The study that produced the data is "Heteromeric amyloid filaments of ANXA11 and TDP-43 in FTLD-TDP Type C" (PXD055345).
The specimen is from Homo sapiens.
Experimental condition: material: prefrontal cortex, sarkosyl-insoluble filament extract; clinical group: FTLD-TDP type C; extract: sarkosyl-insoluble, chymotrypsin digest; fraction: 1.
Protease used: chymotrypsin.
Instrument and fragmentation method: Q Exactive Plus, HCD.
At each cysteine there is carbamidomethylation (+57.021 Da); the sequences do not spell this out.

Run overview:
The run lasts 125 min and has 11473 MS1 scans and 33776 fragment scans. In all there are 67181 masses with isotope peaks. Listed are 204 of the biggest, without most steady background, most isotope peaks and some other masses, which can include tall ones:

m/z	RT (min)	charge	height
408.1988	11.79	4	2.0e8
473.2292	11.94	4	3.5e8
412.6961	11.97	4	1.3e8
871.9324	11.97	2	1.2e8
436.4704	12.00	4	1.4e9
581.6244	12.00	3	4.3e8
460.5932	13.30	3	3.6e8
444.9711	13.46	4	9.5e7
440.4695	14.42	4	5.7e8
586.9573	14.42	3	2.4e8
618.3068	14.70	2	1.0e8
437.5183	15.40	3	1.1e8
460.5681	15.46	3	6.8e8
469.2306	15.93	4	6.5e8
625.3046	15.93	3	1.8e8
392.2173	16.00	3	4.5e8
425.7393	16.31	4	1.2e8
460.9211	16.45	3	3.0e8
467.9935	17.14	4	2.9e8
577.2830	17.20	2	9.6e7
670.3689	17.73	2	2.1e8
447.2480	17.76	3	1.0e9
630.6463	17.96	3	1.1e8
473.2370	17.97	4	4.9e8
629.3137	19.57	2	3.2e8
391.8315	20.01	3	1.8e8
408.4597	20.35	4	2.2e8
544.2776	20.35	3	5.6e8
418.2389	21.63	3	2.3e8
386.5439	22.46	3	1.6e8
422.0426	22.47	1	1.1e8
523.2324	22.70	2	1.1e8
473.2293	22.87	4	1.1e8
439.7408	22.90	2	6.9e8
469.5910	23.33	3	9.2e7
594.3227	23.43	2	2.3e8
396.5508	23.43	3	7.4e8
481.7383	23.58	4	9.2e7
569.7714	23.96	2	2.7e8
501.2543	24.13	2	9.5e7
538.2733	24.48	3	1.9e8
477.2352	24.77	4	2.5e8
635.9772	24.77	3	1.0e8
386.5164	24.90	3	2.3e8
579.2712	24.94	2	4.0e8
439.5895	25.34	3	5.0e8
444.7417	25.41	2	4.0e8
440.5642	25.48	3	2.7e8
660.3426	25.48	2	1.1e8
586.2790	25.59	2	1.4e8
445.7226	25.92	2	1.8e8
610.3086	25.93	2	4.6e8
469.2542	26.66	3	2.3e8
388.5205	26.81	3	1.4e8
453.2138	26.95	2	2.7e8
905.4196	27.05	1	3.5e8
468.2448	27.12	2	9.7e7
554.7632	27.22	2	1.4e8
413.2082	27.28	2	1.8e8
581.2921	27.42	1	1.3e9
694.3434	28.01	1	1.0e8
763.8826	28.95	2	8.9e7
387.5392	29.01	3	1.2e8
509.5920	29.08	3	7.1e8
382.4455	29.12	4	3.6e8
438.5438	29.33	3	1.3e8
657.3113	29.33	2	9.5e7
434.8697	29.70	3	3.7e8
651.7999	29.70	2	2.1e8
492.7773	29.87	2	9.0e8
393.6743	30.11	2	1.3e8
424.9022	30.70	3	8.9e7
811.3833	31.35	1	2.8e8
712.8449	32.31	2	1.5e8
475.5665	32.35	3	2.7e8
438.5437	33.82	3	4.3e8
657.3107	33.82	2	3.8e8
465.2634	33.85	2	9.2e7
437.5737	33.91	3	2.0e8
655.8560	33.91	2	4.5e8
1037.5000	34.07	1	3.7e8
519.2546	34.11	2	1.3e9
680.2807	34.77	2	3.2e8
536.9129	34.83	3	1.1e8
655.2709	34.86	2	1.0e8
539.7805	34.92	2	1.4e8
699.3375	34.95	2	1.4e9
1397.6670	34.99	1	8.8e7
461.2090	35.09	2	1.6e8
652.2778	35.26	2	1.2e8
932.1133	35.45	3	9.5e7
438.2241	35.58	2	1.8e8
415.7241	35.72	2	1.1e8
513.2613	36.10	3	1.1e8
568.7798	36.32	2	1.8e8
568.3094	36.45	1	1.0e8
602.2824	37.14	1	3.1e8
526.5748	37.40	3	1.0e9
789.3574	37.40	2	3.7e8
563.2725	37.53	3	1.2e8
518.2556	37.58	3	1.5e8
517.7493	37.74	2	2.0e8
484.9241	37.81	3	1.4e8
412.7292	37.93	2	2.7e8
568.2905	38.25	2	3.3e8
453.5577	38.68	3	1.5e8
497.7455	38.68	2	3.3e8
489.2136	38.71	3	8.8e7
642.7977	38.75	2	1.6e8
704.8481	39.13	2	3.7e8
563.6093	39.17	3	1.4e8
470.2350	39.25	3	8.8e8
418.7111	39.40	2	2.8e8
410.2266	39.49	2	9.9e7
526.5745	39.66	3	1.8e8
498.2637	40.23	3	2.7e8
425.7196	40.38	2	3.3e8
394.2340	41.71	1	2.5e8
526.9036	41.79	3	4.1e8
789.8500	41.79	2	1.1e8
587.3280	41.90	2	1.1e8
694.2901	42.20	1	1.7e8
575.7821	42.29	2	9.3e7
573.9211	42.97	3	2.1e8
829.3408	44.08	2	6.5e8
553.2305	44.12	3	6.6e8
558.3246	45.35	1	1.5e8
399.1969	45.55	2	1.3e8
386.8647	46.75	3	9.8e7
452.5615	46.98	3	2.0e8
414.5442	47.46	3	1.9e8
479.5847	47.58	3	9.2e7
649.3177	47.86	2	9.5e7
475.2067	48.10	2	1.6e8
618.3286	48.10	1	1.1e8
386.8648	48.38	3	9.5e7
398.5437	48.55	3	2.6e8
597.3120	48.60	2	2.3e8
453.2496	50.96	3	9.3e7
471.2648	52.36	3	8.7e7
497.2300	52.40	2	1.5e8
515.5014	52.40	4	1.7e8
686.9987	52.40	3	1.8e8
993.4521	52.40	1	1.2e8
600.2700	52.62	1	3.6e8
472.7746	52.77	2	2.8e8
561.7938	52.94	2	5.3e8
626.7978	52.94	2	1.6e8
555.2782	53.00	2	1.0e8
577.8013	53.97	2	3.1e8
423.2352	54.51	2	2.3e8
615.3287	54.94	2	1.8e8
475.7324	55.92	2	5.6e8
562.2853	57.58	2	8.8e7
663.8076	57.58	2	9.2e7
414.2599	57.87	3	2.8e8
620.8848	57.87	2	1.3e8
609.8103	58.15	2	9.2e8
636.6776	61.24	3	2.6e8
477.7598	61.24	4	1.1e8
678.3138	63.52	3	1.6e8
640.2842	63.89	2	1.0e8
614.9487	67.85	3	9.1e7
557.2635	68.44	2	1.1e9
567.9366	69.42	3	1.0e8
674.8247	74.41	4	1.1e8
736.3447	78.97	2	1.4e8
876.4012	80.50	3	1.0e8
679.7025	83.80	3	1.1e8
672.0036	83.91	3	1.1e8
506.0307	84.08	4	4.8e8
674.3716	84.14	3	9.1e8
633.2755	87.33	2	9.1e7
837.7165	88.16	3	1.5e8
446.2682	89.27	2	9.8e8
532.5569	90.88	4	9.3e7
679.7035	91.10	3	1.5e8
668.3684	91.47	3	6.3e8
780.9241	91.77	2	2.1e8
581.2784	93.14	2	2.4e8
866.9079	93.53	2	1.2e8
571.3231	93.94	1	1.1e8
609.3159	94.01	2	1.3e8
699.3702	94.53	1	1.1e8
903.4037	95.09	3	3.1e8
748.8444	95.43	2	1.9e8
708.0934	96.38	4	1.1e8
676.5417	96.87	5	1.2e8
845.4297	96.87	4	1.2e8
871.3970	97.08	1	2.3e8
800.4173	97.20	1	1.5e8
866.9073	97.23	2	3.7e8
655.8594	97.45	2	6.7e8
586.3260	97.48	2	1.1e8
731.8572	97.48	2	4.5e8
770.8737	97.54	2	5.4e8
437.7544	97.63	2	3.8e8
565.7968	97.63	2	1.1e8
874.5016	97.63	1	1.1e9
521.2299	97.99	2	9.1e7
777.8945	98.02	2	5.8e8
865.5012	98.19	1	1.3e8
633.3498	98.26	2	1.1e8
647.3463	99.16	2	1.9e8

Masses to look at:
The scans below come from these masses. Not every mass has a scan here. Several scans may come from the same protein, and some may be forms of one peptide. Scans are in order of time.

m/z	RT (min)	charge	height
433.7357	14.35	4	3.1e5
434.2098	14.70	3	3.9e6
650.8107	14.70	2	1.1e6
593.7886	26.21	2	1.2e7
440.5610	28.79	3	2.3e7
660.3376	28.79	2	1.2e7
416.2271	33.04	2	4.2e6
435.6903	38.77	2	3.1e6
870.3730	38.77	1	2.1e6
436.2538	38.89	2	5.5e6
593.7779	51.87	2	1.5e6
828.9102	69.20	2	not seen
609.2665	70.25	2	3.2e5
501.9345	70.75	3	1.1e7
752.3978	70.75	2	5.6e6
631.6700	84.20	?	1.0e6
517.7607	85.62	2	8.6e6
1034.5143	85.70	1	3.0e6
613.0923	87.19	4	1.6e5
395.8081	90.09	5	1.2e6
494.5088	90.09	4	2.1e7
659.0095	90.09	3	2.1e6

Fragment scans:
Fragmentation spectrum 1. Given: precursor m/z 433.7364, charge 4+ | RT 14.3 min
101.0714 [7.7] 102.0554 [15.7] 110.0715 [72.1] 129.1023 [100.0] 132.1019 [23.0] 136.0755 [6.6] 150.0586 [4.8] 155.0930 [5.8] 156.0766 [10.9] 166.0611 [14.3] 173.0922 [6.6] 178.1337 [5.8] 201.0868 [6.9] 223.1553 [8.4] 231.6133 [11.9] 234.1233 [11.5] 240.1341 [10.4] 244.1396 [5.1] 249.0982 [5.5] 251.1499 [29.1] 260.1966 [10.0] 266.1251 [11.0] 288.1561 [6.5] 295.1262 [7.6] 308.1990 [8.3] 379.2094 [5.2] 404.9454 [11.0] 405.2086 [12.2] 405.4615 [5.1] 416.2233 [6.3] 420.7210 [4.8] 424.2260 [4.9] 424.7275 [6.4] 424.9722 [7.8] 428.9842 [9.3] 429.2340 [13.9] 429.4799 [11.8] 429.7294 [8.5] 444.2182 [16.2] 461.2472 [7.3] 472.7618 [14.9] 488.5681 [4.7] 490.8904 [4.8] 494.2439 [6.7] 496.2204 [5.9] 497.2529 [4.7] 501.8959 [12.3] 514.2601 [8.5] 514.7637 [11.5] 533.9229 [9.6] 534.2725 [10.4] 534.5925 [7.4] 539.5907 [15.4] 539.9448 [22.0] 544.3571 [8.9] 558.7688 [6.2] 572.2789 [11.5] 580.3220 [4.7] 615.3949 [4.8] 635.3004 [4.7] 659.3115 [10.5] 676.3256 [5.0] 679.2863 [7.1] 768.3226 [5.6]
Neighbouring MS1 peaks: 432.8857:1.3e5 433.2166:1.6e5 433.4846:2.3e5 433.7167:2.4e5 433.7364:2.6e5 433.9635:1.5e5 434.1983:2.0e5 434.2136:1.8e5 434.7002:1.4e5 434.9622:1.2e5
Best candidate: SRAEQSKAEEAQRKL via the M+1 peak
Reliability: 0.99
Fragment matches:
- 101.0714: Imm-Q
- 102.0554: Imm-E
- 132.1019: y1
- 244.1396: b2
- 260.1966: y2
- 308.1990: y5 2+
- 416.2233: a4
- 420.7210: b8-H2O 2+
- 428.9842: prec-H2O 4+
- 429.2340: prec-H2O 4+ isotope
- 429.7294: b8 2+
- 444.2182: b4
- 472.7618: y8 2+
- 494.2439: b9 2+
- 544.3571: y4
- 558.7688: b10 2+
- 572.2789: b5
- 580.3220: y10 2+
- 615.3949: y5
- 659.3115: b6

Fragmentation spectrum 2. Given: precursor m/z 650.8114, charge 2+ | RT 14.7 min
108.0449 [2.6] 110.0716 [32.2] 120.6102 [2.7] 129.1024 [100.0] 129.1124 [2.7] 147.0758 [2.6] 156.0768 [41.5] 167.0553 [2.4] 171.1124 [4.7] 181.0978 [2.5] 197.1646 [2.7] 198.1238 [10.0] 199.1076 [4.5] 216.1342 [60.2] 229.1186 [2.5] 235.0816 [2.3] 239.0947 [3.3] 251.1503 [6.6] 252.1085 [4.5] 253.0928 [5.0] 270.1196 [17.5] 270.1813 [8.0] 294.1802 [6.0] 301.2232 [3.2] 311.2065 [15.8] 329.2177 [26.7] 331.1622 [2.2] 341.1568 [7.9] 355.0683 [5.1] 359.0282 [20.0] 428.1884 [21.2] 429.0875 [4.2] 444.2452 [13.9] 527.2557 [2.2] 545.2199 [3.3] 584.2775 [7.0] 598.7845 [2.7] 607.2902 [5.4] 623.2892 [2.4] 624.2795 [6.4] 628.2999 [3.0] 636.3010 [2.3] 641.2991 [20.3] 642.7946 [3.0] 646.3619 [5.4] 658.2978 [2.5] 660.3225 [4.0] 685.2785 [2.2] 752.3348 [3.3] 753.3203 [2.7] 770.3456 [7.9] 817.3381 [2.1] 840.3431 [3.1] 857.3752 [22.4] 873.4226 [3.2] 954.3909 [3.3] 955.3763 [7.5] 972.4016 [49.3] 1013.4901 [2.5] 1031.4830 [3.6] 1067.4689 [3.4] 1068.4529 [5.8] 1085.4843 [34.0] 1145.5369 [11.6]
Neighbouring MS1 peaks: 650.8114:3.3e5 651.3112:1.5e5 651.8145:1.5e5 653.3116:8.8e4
Best candidate: SKIDSEGGVSANH
Reliability: 0.99
Fragment matches:
- 110.0716: Imm-H
- 156.0768: y1
- 198.1238: b2-H2O
- 199.1076: b2-NH3
- 216.1342: b2
- 229.1186: internal ID
- 252.1085: y2-H2O
- 253.0928: y2-NH3
- 270.1196: y2
- 301.2232: a3
- 311.2065: b3-H2O
- 329.2177: b3
- 341.1568: y3
- 428.1884: y4
- 444.2452: b4
- 527.2557: y5
- 584.2775: y6
- 598.7845: y12-NH3 2+
- 607.2902: y12 2+
- 623.2892: y7-H2O
- 641.2991: y7
- 660.3225: b6
- 752.3348: y8-H2O
- 753.3203: y8-NH3
- 770.3456: y8
- 840.3431: y9-NH3
- 857.3752: y9
- 873.4226: b9
- 954.3909: y10-H2O
- 955.3763: y10-NH3
- 972.4016: y10
- 1013.4901: b11-H2O
- 1067.4689: y11-H2O
- 1068.4529: y11-NH3
- 1085.4843: y11
- 1145.5369: b12

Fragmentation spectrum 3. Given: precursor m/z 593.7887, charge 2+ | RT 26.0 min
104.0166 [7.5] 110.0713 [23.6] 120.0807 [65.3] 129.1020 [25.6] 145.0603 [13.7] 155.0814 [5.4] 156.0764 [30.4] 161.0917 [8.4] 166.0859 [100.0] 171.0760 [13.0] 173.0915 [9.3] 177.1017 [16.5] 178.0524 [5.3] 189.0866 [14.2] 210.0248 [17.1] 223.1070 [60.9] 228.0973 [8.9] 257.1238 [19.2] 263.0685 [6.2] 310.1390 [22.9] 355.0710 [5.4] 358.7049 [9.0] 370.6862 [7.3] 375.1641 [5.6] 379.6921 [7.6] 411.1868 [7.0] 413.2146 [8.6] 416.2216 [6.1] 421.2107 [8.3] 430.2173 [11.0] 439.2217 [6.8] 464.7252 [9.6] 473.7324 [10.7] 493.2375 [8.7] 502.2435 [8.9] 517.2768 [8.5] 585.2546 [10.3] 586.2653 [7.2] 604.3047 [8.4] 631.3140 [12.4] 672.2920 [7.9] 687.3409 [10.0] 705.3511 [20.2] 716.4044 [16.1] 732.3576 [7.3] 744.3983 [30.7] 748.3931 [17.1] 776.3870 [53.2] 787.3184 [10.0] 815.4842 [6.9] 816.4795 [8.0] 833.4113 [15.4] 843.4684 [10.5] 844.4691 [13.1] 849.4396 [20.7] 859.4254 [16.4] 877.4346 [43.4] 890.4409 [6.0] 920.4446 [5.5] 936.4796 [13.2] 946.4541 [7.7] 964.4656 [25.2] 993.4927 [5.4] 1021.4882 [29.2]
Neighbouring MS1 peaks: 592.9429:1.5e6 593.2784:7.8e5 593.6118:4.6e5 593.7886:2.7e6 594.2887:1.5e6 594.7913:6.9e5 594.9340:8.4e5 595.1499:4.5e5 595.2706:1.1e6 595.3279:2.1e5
Best candidate: TSRATSTATSGF
Reliability: 0.99
Fragment matches:
- 120.0807: Imm-F
- 145.0603: internal SG
- 155.0814: internal AT-H2O
- 161.0917: a2
- 166.0859: y1
- 171.0760: b2-H2O
- 173.0915: internal AT
- 189.0866: b2
- 223.1070: y2
- 310.1390: y3
- 379.6921: b8-H2O 2+
- 411.1868: y4
- 416.2216: b4
- 430.2173: b9-H2O 2+
- 439.2217: b9 2+
- 473.7324: b10-H2O 2+
- 502.2435: b11-H2O 2+
- 517.2768: b5
- 604.3047: b6
- 687.3409: b7-H2O
- 705.3511: b7
- 748.3931: a8
- 776.3870: b8
- 849.4396: a9
- 859.4254: b9-H2O
- 877.4346: b9
- 946.4541: b10-H2O
- 964.4656: b10
- 993.4927: a11
- 1021.4882: b11

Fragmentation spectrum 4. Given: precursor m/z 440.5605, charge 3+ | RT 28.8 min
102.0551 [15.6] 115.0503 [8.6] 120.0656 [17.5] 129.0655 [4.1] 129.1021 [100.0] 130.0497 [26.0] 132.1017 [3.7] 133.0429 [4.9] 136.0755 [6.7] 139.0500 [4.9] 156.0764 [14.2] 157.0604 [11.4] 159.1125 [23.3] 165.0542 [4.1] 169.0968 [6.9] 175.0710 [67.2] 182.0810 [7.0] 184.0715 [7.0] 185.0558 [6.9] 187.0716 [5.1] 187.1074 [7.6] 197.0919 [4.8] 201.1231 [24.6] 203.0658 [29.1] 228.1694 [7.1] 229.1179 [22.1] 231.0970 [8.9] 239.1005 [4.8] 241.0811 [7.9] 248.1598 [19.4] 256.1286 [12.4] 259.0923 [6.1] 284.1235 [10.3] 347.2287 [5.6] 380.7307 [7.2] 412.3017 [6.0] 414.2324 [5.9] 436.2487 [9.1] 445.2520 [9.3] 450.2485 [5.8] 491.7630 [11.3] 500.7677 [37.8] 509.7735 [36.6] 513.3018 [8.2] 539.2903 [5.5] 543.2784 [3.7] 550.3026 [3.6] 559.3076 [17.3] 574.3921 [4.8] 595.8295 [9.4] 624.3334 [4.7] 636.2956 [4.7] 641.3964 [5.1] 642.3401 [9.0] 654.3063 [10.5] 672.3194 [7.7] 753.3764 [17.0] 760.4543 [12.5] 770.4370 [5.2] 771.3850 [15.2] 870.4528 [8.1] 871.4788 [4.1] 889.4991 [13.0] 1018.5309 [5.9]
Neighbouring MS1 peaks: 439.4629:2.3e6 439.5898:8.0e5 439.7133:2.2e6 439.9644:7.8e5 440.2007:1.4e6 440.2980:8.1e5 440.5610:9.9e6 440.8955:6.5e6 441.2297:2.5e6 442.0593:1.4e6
Best candidate: DSVEEGEKVVKT
Reliability: 0.99
Fragment matches:
- 102.0551: y1-H2O
- 120.0656: y1
- 159.1125: internal SV-CO
- 169.0968: internal SV-H2O
- 175.0710: a2
- 185.0558: b2-H2O
- 187.0716: internal EG
- 187.1074: internal SV
- 201.1231: internal VE-CO
- 203.0658: b2
- 228.1694: internal KV
- 229.1179: internal VE
- 231.0970: internal EE-CO
- 241.0811: internal EE-H2O
- 248.1598: y2
- 259.0923: internal EE
- 284.1235: b3-H2O
- 347.2287: y3
- 380.7307: y7 2+
- 414.2324: internal GEKV
- 436.2487: y8-H2O 2+
- 445.2520: y8 2+
- 500.7677: y9-H2O 2+
- 509.7735: y9 2+
- 550.3026: y10-H2O 2+
- 559.3076: y10 2+
- 574.3921: y5
- 760.4543: y7
- 871.4788: y8-H2O
- 889.4991: y8
- 1018.5309: y9

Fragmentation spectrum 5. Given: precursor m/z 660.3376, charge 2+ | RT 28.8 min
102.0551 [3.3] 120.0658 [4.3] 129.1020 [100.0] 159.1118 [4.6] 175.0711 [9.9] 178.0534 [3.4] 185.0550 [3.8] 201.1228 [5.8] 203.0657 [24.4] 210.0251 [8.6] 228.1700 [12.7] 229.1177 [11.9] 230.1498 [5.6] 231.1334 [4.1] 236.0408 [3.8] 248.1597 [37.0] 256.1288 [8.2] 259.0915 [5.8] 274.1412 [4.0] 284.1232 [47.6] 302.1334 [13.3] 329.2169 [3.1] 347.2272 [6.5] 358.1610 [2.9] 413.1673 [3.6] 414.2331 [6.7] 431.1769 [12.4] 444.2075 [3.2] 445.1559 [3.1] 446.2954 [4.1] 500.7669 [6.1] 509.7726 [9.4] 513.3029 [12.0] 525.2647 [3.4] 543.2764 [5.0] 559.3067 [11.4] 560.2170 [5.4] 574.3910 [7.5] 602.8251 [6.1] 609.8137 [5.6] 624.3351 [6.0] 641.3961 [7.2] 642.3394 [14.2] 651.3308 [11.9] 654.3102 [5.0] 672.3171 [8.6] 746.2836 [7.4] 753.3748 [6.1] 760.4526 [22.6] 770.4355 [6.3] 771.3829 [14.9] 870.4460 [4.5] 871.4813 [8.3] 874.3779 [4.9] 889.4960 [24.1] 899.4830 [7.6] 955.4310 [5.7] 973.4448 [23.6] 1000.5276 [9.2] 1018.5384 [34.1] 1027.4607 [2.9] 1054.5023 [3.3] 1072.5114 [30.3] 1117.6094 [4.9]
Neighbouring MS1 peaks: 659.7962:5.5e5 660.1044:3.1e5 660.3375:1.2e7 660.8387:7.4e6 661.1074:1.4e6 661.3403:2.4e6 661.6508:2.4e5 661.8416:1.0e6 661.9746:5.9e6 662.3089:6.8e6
The same neutral mass as scan 4, at another charge and at about the same time. Shared peaks include that scan's y2, y3, y5, y7, y8, y9, y9 2+ and y10 2+.
Best candidate: DSVEEGEKVVKT
Reliability: 0.99
Fragment matches:
- 102.0551: y1-H2O
- 120.0658: y1
- 175.0711: a2
- 185.0550: b2-H2O
- 201.1228: internal VE-CO
- 203.0657: b2
- 228.1700: internal KV
- 229.1177: internal VE
- 230.1498: y2-H2O
- 231.1334: y2-NH3
- 248.1597: y2
- 259.0915: internal EE
- 274.1412: a3
- 284.1232: b3-H2O
- 302.1334: b3
- 329.2169: y3-H2O
- 347.2272: y3
- 358.1610: internal VEE
- 413.1673: b4-H2O
- 414.2331: internal GEKV
- 431.1769: b4
- 444.2075: internal EGEK
- 445.1559: internal EEGE
- 446.2954: y4
- 500.7669: y9-H2O 2+
- 509.7726: y9 2+
- 559.3067: y10 2+
- 560.2170: b5
- 574.3910: y5
- 602.8251: y11 2+
- 651.3308: prec-H2O 2+
- 746.2836: b7
- 760.4526: y7
- 871.4813: y8-H2O
- 874.3779: b8
- 889.4960: y8
- 955.4310: b9-H2O
- 973.4448: b9
- 1000.5276: y9-H2O
- 1018.5384: y9
- 1054.5023: b10-H2O
- 1072.5114: b10
- 1117.6094: y10

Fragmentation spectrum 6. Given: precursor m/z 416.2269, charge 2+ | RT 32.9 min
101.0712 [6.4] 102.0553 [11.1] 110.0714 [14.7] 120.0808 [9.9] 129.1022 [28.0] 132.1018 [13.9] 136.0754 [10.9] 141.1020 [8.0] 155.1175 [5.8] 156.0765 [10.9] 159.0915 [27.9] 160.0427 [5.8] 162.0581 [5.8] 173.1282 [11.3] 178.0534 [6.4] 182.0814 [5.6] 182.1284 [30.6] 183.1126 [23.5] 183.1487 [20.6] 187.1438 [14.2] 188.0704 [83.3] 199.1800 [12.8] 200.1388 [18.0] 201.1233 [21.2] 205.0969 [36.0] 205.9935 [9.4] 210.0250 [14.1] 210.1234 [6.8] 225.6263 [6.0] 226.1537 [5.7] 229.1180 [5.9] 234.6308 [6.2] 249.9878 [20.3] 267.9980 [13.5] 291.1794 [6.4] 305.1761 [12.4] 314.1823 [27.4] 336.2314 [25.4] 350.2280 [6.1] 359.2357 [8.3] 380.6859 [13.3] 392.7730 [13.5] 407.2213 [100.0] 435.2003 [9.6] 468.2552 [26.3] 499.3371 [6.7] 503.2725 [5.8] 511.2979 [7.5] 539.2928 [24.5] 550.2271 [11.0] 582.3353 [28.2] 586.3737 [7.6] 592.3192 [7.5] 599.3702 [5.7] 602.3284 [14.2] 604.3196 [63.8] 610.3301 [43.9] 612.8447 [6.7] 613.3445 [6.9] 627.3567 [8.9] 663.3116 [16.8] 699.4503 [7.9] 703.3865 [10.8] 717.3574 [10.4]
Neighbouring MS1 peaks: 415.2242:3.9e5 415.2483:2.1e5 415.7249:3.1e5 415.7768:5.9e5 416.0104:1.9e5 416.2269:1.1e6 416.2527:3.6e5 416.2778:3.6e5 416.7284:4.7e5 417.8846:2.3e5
Best candidate: QVTRAAW
Reliability: 0.98
Fragment matches:
- 101.0712: a1
- 159.0915: Imm-W
- 200.1388: a2
- 205.0969: y1
- 210.1234: b2-H2O
- 234.6308: b4-NH3 2+
- 305.1761: b6-H2O 2+
- 314.1823: b6 2+
- 407.2213: prec-H2O 2+
- 468.2552: b4-NH3
- 503.2725: y4
- 539.2928: b5-NH3
- 604.3196: y5
- 610.3301: b6-NH3
- 627.3567: b6
- 703.3865: y6

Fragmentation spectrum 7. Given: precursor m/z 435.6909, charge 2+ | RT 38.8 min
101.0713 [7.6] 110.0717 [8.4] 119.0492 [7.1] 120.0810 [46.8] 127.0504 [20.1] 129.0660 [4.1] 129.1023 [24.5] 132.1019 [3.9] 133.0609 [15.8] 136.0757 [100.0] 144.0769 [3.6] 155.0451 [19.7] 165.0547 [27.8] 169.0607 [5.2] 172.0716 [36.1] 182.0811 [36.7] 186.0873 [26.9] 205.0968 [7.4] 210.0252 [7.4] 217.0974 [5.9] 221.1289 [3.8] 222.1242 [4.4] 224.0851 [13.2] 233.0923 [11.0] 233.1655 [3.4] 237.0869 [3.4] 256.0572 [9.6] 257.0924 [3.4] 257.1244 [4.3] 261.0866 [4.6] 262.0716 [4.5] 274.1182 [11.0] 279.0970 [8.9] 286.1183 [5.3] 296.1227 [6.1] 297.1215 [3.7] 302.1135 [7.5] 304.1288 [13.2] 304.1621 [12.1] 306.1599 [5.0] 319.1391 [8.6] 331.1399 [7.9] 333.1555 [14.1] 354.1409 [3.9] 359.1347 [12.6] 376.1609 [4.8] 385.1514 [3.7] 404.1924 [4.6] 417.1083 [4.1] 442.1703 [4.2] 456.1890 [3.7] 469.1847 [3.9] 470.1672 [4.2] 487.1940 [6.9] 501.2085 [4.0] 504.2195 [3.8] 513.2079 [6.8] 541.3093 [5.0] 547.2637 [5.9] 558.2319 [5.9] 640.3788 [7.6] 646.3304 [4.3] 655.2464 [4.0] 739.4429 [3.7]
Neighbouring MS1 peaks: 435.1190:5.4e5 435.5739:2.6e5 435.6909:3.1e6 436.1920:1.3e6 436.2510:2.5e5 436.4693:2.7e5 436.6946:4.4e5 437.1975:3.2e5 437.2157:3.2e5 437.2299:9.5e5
Best candidate: GNFGQANY
Reliability: 0.99
Fragment matches:
- 101.0713: Imm-Q
- 120.0810: Imm-F
- 136.0757: Imm-Y
- 144.0769: a2
- 155.0451: b2-NH3
- 172.0716: b2
- 182.0811: y1
- 186.0873: internal GQ
- 205.0968: internal FG
- 257.1244: internal GQA
- 279.0970: y2-NH3
- 296.1227: y2
- 302.1135: b3-NH3
- 319.1391: b3
- 333.1555: internal FGQ
- 359.1347: b4-NH3
- 376.1609: b4
- 404.1924: internal FGQA
- 487.1940: b5-NH3
- 504.2195: b5
- 558.2319: b6-NH3

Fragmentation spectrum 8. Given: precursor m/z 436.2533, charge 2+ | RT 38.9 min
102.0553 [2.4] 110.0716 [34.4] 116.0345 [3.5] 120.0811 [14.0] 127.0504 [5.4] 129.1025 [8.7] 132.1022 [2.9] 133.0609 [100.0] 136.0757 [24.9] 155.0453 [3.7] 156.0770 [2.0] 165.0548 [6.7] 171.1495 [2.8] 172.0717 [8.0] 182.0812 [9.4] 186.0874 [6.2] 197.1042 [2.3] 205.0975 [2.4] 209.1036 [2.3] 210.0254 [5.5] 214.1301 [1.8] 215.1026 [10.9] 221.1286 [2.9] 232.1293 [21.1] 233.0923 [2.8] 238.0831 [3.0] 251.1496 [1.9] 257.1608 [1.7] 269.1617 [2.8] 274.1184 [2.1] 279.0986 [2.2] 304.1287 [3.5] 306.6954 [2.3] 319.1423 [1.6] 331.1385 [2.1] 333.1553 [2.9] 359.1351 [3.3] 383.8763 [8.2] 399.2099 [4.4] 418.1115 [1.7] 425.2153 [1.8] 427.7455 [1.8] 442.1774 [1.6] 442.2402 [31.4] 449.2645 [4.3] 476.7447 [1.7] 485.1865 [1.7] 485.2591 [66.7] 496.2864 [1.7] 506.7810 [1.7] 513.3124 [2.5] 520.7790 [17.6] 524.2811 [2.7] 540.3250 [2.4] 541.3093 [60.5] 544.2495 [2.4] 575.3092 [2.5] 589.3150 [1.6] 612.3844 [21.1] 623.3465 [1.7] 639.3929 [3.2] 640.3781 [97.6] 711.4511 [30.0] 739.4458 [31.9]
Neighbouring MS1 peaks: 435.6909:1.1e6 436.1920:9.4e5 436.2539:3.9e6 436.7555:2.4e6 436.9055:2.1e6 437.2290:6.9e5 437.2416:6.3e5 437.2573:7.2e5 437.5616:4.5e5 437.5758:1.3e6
Best candidate: GRIDVVVN
Reliability: 0.99
Fragment matches:
- 116.0345: y1-NH3
- 133.0609: y1
- 197.1042: b2-NH3
- 214.1301: b2
- 215.1026: y2-NH3
- 232.1293: y2
- 425.2153: b4-NH3
- 442.2402: b4
- 513.3124: a5
- 524.2811: b5-NH3
- 541.3093: b5
- 612.3844: a6
- 623.3465: b6-NH3
- 640.3781: b6
- 711.4511: a7
- 739.4458: b7

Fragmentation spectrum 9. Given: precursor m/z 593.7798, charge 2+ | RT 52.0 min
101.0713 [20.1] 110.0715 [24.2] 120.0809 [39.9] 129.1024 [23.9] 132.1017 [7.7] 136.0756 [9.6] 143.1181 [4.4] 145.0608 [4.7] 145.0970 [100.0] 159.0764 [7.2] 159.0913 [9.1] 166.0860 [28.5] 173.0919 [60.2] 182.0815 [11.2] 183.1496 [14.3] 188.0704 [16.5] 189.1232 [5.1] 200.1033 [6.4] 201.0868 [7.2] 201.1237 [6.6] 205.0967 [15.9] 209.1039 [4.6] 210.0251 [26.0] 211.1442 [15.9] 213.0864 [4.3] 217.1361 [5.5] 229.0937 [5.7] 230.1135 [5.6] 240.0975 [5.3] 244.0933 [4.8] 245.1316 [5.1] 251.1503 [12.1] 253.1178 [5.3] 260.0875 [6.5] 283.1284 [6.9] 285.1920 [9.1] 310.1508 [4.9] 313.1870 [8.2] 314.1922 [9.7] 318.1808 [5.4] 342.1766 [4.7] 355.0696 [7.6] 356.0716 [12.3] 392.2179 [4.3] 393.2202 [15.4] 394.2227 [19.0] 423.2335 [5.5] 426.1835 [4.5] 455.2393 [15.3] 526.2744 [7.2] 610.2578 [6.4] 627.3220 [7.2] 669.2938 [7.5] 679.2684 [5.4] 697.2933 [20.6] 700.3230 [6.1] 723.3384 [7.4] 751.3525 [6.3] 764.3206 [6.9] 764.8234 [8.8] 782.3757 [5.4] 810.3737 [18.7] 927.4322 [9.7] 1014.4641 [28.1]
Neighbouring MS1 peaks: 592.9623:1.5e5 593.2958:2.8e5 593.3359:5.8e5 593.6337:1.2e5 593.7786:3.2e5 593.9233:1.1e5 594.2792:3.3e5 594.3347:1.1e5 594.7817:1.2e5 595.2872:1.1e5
Best candidate: TASGDQTAHIW
Reliability: 0.99
Fragment matches:
- 101.0713: Imm-Q
- 110.0715: Imm-H
- 145.0970: a2
- 159.0913: Imm-W
- 173.0919: b2
- 205.0967: y1
- 260.0875: internal SGD
- 310.1508: internal TAH
- 318.1808: y2
- 423.2335: internal TAHI
- 426.1835: b9-H2O 2+
- 455.2393: y3
- 526.2744: y4
- 627.3220: y5
- 927.4322: y8
- 1014.4641: y9

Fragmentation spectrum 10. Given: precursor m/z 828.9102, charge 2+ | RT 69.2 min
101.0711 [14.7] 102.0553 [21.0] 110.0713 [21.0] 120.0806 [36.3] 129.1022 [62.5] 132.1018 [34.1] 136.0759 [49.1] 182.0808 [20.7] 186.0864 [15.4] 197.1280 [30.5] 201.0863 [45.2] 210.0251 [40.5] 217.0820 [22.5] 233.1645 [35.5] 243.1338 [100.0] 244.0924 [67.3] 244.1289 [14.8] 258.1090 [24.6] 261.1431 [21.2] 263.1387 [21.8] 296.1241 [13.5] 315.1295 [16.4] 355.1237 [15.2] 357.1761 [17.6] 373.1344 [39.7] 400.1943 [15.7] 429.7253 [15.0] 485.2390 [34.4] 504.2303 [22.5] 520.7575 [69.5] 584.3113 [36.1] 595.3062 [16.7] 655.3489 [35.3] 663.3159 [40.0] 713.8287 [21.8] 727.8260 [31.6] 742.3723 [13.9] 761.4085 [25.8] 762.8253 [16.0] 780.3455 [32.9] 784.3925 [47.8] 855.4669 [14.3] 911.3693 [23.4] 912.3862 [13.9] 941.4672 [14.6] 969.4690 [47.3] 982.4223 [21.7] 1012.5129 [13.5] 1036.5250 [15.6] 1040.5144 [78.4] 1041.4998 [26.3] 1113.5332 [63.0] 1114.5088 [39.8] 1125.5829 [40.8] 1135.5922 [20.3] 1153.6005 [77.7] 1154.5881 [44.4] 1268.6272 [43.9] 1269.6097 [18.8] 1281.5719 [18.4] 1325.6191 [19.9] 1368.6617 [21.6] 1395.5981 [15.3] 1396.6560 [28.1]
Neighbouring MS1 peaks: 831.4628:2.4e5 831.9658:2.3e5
Best candidate: NERLAAEGQAIDGAEL
Reliability: 0.99
Fragment matches:
- 101.0711: Imm-Q
- 102.0553: Imm-E
- 132.1018: y1
- 186.0864: internal GQ
- 201.0863: internal AE
- 243.1338: y2-H2O
- 244.0924: b2
- 258.1090: internal AEG
- 261.1431: y2
- 315.1295: internal EGQ
- 357.1761: internal AIDG
- 373.1344: internal DGAE
- 400.1943: b3
- 485.2390: b9 2+
- 504.2303: y5
- 520.7575: b10 2+
- 584.3113: b5
- 655.3489: b6
- 663.3159: b13 2+
- 784.3925: b7
- 969.4690: b9
- 1012.5129: a10
- 1040.5144: b10
- 1135.5922: b11-H2O
- 1153.6005: b11
- 1268.6272: b12
- 1325.6191: b13
- 1396.6560: b14

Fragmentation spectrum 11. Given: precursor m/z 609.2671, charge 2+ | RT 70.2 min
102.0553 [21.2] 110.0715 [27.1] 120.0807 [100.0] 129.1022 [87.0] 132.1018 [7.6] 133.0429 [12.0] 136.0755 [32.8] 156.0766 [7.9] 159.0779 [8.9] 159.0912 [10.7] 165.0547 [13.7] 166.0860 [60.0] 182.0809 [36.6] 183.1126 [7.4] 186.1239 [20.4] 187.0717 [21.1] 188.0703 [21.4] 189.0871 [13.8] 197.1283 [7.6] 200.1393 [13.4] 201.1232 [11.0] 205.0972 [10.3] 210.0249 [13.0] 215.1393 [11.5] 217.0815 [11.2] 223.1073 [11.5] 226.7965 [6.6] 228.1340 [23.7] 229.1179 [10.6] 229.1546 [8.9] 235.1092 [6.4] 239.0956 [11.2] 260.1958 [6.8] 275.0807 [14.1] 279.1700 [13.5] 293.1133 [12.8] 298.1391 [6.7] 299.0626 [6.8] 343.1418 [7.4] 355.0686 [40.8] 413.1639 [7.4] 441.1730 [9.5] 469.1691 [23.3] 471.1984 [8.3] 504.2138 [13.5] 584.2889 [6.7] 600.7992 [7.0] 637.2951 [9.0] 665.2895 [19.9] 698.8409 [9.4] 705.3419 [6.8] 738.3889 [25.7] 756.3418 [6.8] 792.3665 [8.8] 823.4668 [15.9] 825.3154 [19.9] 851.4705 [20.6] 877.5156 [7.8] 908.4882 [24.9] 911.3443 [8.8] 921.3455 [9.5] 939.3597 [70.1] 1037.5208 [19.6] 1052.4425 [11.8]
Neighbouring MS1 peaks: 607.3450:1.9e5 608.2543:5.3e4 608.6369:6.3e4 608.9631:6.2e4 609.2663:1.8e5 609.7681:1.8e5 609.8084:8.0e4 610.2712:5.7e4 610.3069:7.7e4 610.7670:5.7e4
Best candidate: SEDHPVCNLF
Reliability: 0.95
Fragment matches:
- 102.0553: Imm-E
- 110.0715: Imm-H
- 120.0807: Imm-F
- 133.0429: Imm-C(cam)
- 166.0860: y1
- 189.0871: a2
- 217.0815: b2
- 279.1700: y2
- 413.1639: b7 2+
- 441.1730: a4
- 469.1691: b4
- 471.1984: internal PVCN
- 584.2889: internal PVCNL
- 637.2951: a6
- 665.2895: b6
- 825.3154: b7
- 921.3455: b8-H2O
- 939.3597: b8
- 1052.4425: b9

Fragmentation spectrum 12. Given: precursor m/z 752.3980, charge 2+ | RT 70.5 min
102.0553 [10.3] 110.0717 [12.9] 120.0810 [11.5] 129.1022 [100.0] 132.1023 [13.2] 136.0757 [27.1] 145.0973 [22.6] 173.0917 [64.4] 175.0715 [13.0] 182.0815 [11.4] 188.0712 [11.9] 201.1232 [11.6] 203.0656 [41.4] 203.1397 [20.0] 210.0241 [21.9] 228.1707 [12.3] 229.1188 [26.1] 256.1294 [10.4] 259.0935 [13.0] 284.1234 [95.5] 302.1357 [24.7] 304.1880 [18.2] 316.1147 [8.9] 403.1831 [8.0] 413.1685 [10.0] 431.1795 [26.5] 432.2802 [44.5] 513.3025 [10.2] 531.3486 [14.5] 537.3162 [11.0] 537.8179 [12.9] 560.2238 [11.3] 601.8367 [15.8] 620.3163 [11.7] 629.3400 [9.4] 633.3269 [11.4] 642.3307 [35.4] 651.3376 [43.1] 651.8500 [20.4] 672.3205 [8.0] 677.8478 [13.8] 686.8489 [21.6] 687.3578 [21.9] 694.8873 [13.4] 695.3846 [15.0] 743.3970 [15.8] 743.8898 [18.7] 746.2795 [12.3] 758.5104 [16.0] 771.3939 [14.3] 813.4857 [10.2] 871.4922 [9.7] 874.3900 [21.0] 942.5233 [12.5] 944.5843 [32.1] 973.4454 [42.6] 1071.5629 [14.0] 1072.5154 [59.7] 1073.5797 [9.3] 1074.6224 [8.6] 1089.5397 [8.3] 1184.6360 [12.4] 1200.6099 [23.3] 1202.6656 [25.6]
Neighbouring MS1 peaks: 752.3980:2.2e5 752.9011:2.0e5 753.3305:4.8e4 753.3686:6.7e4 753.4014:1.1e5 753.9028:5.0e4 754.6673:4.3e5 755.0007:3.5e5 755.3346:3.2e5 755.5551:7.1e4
Compared with scan 5, the neutral mass is about 184.12 Da heavier. Shared peaks include scan 5's b2, b3, b4, b5, b7, b8, b9 and b10. Shifted by that mass: scan 5's y1 to 304.1880 (y3 here), y2 to 432.2802 (y4 here), y3 to 531.3486 (y5 here), y5 to 758.5104 (y7 here), y7 to 944.5843 (y9 here).
Best candidate: DSVEEGEKVVKTAL
Reliability: 0.99
Fragment matches:
- 102.0553: Imm-E
- 132.1023: y1
- 145.0973: internal TA-CO
- 173.0917: internal TA
- 175.0715: a2
- 201.1232: internal VE-CO
- 203.0656: b2
- 203.1397: y2
- 228.1707: internal KV
- 229.1188: internal VE
- 259.0935: internal EE
- 284.1234: b3-H2O
- 302.1357: b3
- 304.1880: y3
- 316.1147: internal EEG
- 403.1831: a4
- 413.1685: b4-H2O
- 431.1795: b4
- 432.2802: y4
- 531.3486: y5
- 537.3162: y10 2+
- 537.8179: y10 2+ isotope
- 560.2238: b5
- 601.8367: y11 2+
- 642.3307: b12-H2O 2+
- 651.3376: b12 2+
- 677.8478: b13-H2O 2+
- 686.8489: b13 2+
- 694.8873: y13 2+
- 695.3846: y13 2+ isotope
- 743.3970: prec-H2O 2+
- 743.8898: prec-NH3 2+
- 746.2795: b7
- 758.5104: y7
- 874.3900: b8
- 944.5843: y9
- 973.4454: b9
- 1072.5154: b10
- 1184.6360: y11-H2O
- 1200.6099: b11
- 1202.6656: y11

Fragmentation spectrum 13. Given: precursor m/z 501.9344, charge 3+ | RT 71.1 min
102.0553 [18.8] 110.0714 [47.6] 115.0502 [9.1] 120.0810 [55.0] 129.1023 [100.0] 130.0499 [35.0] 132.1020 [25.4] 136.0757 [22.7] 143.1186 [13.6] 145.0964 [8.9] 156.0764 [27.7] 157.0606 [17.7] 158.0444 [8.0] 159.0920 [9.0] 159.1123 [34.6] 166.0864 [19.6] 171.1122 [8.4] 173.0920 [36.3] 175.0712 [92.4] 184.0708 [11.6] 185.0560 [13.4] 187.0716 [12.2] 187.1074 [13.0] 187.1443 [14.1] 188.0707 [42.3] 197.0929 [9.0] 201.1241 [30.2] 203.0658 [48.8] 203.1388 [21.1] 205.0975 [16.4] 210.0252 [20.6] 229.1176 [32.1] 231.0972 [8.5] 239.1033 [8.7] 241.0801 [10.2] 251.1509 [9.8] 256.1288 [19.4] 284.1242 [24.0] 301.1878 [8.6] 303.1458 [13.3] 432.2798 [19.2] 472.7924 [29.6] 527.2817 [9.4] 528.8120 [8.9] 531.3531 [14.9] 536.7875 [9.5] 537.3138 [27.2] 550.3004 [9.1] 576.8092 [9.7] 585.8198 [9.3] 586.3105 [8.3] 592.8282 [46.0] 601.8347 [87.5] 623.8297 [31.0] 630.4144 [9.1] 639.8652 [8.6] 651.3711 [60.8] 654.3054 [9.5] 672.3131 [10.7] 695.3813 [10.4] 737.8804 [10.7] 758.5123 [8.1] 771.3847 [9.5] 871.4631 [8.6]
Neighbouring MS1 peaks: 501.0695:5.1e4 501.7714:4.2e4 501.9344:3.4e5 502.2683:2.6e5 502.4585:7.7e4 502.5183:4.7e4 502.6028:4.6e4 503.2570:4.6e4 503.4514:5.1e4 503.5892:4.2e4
Same neutral mass as scan 12, at another charge. Recurring here: that scan's b2, y1, y2, y4, y5, y7, y10 2+ and y11 2+.
Best candidate: DSVEEGEKVVKTAL
Reliability: 0.99
Fragment matches:
- 102.0553: Imm-E
- 132.1020: y1
- 175.0712: a2
- 185.0560: b2-H2O
- 203.0658: b2
- 203.1388: y2
- 284.1242: b3-H2O
- 301.1878: internal KTA
- 432.2798: y4
- 472.7924: y9 2+
- 531.3531: y5
- 537.3138: y10 2+
- 592.8282: y11-H2O 2+
- 601.8347: y11 2+
- 630.4144: y6
- 651.3711: y12 2+
- 758.5123: y7

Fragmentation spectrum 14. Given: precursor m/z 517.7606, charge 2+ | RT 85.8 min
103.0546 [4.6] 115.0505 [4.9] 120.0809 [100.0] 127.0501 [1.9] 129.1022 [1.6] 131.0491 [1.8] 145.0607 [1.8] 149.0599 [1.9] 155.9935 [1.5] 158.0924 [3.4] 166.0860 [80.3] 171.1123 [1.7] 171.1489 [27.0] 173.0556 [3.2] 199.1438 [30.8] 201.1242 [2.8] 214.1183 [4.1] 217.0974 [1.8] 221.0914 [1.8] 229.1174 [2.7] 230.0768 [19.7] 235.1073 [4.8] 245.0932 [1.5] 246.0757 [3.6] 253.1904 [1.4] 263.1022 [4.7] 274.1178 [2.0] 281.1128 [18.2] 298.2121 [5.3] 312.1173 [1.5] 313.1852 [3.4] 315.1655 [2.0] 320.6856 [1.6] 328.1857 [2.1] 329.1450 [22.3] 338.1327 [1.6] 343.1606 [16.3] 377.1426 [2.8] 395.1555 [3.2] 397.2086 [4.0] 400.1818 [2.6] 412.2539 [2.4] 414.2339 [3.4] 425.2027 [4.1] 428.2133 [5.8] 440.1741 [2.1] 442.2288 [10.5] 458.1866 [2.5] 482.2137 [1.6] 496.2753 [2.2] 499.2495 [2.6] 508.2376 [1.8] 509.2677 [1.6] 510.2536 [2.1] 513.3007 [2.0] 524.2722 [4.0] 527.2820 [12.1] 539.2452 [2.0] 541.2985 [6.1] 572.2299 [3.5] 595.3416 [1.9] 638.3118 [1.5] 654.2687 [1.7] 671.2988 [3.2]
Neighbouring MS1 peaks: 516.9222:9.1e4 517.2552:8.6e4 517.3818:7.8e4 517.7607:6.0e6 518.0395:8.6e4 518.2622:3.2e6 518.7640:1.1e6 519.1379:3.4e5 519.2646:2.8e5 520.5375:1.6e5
Best candidate: VVVNDLGGDF
Reliability: 0.99
Fragment matches:
- 115.0505: internal GG
- 120.0809: Imm-F
- 145.0607: internal GD-CO
- 166.0860: y1
- 171.1123: internal LG
- 171.1489: a2
- 173.0556: internal GD
- 199.1438: b2
- 201.1242: internal DL-CO
- 214.1183: internal VN
- 229.1174: internal DL
- 230.0768: internal ND
- 263.1022: y2-H2O
- 281.1128: y2
- 298.2121: b3
- 313.1852: internal VVN
- 329.1450: internal VND
- 338.1327: y3
- 343.1606: internal NDL
- 377.1426: y4-H2O
- 395.1555: y4
- 400.1818: internal NDLG
- 412.2539: b4
- 428.2133: internal VVND
- 442.2288: internal VNDL
- 508.2376: y5
- 509.2677: b5-H2O
- 510.2536: b5-NH3
- 527.2820: b5

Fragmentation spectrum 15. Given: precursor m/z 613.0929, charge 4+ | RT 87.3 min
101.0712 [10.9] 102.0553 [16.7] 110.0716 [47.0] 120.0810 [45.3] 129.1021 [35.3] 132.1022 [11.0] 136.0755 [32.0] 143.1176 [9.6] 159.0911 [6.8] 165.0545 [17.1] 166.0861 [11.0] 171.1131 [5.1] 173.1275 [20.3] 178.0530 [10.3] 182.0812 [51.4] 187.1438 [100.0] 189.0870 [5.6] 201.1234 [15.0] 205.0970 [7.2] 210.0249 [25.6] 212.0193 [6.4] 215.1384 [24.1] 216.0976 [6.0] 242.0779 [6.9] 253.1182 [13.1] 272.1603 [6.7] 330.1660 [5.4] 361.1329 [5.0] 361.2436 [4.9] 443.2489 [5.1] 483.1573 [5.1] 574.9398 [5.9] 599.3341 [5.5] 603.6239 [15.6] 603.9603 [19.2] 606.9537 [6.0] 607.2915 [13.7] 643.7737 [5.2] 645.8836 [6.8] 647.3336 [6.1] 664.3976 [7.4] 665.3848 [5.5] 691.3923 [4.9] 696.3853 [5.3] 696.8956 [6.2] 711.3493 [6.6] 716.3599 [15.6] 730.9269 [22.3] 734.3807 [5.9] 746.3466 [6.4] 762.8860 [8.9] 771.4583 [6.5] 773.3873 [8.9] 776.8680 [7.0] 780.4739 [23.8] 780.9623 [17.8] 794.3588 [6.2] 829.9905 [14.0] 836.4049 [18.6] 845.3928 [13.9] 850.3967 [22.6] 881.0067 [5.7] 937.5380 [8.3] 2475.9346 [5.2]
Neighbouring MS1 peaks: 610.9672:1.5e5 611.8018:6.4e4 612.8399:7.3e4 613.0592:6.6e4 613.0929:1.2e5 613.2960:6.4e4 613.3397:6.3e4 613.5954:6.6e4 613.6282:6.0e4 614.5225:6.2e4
Best candidate: TLGSDTNTVVGLPRPIHESIKTL via the M+1 peak
Reliability: 0.90
Fragment matches:
- 102.0553: Imm-E
- 110.0716: Imm-H
- 132.1022: y1
- 187.1438: a2
- 215.1384: b2
- 272.1603: b3
- 330.1660: internal ESI
- 361.1329: internal GSDT
- 361.2436: y3
- 645.8836: y11 2+
- 730.9269: y13 2+
- 771.4583: y14-H2O 2+
- 780.4739: y14 2+
- 829.9905: y15 2+
- 937.5380: y17 2+

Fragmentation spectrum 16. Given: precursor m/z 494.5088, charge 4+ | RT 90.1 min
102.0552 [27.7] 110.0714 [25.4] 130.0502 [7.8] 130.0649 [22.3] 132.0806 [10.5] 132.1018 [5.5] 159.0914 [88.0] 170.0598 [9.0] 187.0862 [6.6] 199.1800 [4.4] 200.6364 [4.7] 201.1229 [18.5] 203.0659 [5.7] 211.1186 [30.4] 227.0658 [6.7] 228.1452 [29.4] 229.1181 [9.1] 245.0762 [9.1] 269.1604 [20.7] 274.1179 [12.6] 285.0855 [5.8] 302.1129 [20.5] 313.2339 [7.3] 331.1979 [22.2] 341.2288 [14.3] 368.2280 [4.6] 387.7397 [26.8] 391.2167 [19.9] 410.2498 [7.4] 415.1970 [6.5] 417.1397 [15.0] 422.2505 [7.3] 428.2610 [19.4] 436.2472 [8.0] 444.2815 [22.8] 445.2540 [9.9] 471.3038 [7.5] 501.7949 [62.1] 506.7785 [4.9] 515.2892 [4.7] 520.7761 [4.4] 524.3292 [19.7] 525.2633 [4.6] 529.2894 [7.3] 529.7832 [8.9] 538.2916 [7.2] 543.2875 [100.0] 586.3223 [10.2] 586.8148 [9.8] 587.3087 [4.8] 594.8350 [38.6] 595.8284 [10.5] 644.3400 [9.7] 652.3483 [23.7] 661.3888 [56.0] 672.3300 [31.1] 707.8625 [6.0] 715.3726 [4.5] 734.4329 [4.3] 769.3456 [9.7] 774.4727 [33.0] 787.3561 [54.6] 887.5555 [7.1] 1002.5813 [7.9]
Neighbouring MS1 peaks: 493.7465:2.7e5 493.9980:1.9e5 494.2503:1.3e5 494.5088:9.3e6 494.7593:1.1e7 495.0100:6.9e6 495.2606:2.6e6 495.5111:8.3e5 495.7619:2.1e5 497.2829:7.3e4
Best candidate: ARISDEDWDIIHRVHL
Reliability: 0.99
Fragment matches:
- 102.0552: Imm-E
- 110.0714: Imm-H
- 132.1018: y1
- 159.0914: Imm-W
- 201.1229: internal IS
- 203.0659: internal SD
- 211.1186: b2-NH3
- 227.0658: internal DE-H2O
- 228.1452: b2
- 229.1181: internal DI
- 245.0762: internal DE
- 269.1604: y2
- 274.1179: internal DW-CO
- 302.1129: internal DW
- 313.2339: a3
- 331.1979: y5 2+
- 341.2288: b3
- 368.2280: y3
- 387.7397: y6 2+
- 410.2498: b4-H2O
- 415.1970: internal WDI
- 417.1397: internal DWD
- 428.2610: b4
- 444.2815: y7 2+
- 501.7949: y8 2+
- 515.2892: a5
- 524.3292: y4
- 543.2875: b5
- 586.3223: y9-NH3 2+
- 594.8350: y9 2+
- 644.3400: a6
- 652.3483: y10 2+
- 661.3888: y5
- 672.3300: b6
- 707.8625: y11-H2O 2+
- 769.3456: b7-H2O
- 774.4727: y6
- 787.3561: b7
- 887.5555: y7
- 1002.5813: y8

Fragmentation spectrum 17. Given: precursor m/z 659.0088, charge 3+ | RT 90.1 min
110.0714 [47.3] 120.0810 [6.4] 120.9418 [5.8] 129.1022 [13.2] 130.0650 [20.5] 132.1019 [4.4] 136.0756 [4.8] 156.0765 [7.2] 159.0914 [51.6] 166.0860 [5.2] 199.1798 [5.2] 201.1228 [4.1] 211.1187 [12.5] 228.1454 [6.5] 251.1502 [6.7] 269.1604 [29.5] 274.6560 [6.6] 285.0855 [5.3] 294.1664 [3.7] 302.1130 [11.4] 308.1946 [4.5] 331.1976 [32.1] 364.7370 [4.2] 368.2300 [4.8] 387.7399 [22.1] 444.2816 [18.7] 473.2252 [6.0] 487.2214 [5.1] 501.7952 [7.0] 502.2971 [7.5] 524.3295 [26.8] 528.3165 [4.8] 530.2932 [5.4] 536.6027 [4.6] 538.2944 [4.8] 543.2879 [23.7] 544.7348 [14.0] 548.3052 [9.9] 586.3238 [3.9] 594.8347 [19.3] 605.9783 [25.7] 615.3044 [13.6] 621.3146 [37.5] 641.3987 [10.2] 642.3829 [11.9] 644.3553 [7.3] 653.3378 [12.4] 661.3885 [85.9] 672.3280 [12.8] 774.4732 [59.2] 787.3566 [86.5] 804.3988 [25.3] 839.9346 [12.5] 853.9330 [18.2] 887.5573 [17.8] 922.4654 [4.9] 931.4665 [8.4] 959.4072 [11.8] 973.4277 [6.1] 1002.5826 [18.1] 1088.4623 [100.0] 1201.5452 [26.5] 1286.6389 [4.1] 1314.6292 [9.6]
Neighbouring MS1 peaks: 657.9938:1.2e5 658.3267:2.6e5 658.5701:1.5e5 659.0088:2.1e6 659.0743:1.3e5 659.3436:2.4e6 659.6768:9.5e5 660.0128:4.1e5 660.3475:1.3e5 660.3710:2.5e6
Same neutral mass as scan 16, in a different charge state and at about the same time. Shared peaks include that scan's y5 2+, y6, y6 2+, y7, y7 2+, y8, y8 2+ and y9 2+.
Best candidate: ARISDEDWDIIHRVHL
Reliability: 0.99
Fragment matches:
- 110.0714: Imm-H
- 132.1019: y1
- 159.0914: Imm-W
- 201.1228: internal IS
- 211.1187: b2-NH3
- 228.1454: b2
- 251.1502: y2-H2O
- 269.1604: y2
- 294.1664: internal HR
- 302.1130: internal DW
- 331.1976: y5 2+
- 368.2300: y3
- 387.7399: y6 2+
- 444.2816: y7 2+
- 487.2214: b8 2+
- 501.7952: y8 2+
- 502.2971: y8 2+ isotope
- 524.3295: y4
- 530.2932: internal HRVH
- 543.2879: b5
- 544.7348: b9 2+
- 586.3238: y9-NH3 2+
- 594.8347: y9 2+
- 644.3553: y5-NH3
- 653.3378: prec-NH3 3+
- 661.3885: y5
- 672.3280: b6
- 774.4732: y6
- 787.3566: b7
- 804.3988: b13 2+
- 853.9330: b14 2+
- 887.5573: y7
- 922.4654: b15 2+
- 973.4277: b8
- 1002.5826: y8
- 1088.4623: b9
- 1201.5452: b10
- 1286.6389: a11
- 1314.6292: b11

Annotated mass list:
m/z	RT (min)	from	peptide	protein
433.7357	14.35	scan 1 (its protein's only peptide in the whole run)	SRAEQSKAEEAQRKL via the M+1 peak	UBR2 (rests on one peptide)
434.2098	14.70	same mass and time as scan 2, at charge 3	SKIDSEGGVSANH	HSD17B4
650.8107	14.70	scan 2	SKIDSEGGVSANH	HSD17B4
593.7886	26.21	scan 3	TSRATSTATSGF	HSD17B4
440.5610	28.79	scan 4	DSVEEGEKVVKT	HSD17B4
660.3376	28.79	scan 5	DSVEEGEKVVKT	HSD17B4
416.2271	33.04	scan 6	QVTRAAW	HSD17B4
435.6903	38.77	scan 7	GNFGQANY	HSD17B4
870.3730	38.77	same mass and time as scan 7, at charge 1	GNFGQANY	HSD17B4
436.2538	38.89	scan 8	GRIDVVVN	HSD17B4
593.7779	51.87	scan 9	TASGDQTAHIW	WDR37
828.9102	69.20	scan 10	NERLAAEGQAIDGAEL	WDR37
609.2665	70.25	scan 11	SEDHPVCNLF	WDR37
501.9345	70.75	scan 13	DSVEEGEKVVKTAL	HSD17B4
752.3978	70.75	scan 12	DSVEEGEKVVKTAL	HSD17B4
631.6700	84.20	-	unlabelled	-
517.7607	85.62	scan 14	VVVNDLGGDF	HSD17B4
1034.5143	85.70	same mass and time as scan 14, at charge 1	VVVNDLGGDF	HSD17B4
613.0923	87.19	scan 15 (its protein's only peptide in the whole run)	TLGSDTNTVVGLPRPIHESIKTL via the M+1 peak	STRIP1 (rests on one peptide)
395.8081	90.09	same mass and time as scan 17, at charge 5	ARISDEDWDIIHRVHL	HSD17B4
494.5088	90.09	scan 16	ARISDEDWDIIHRVHL	HSD17B4
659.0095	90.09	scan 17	ARISDEDWDIIHRVHL	HSD17B4

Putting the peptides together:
- Scans 2, 3, 4, 5, 6, 7, 8, 12, 13, 14, 16 and 17: 9 peptides of Peroxisomal multifunctional enzyme type 2 (HSD17B4, P51659). These scans cover residues 36-45, 74-87, 91-98, 109-124, 129-135, 157-164 and 300-324 of its 736 residues.
- Scans 9, 10 and 11: 3 peptides of WD repeat-containing protein 37 (WDR37, Q9Y2I8). These scans cover residues 87-102, 216-226 and 463-472 of its 494 residues.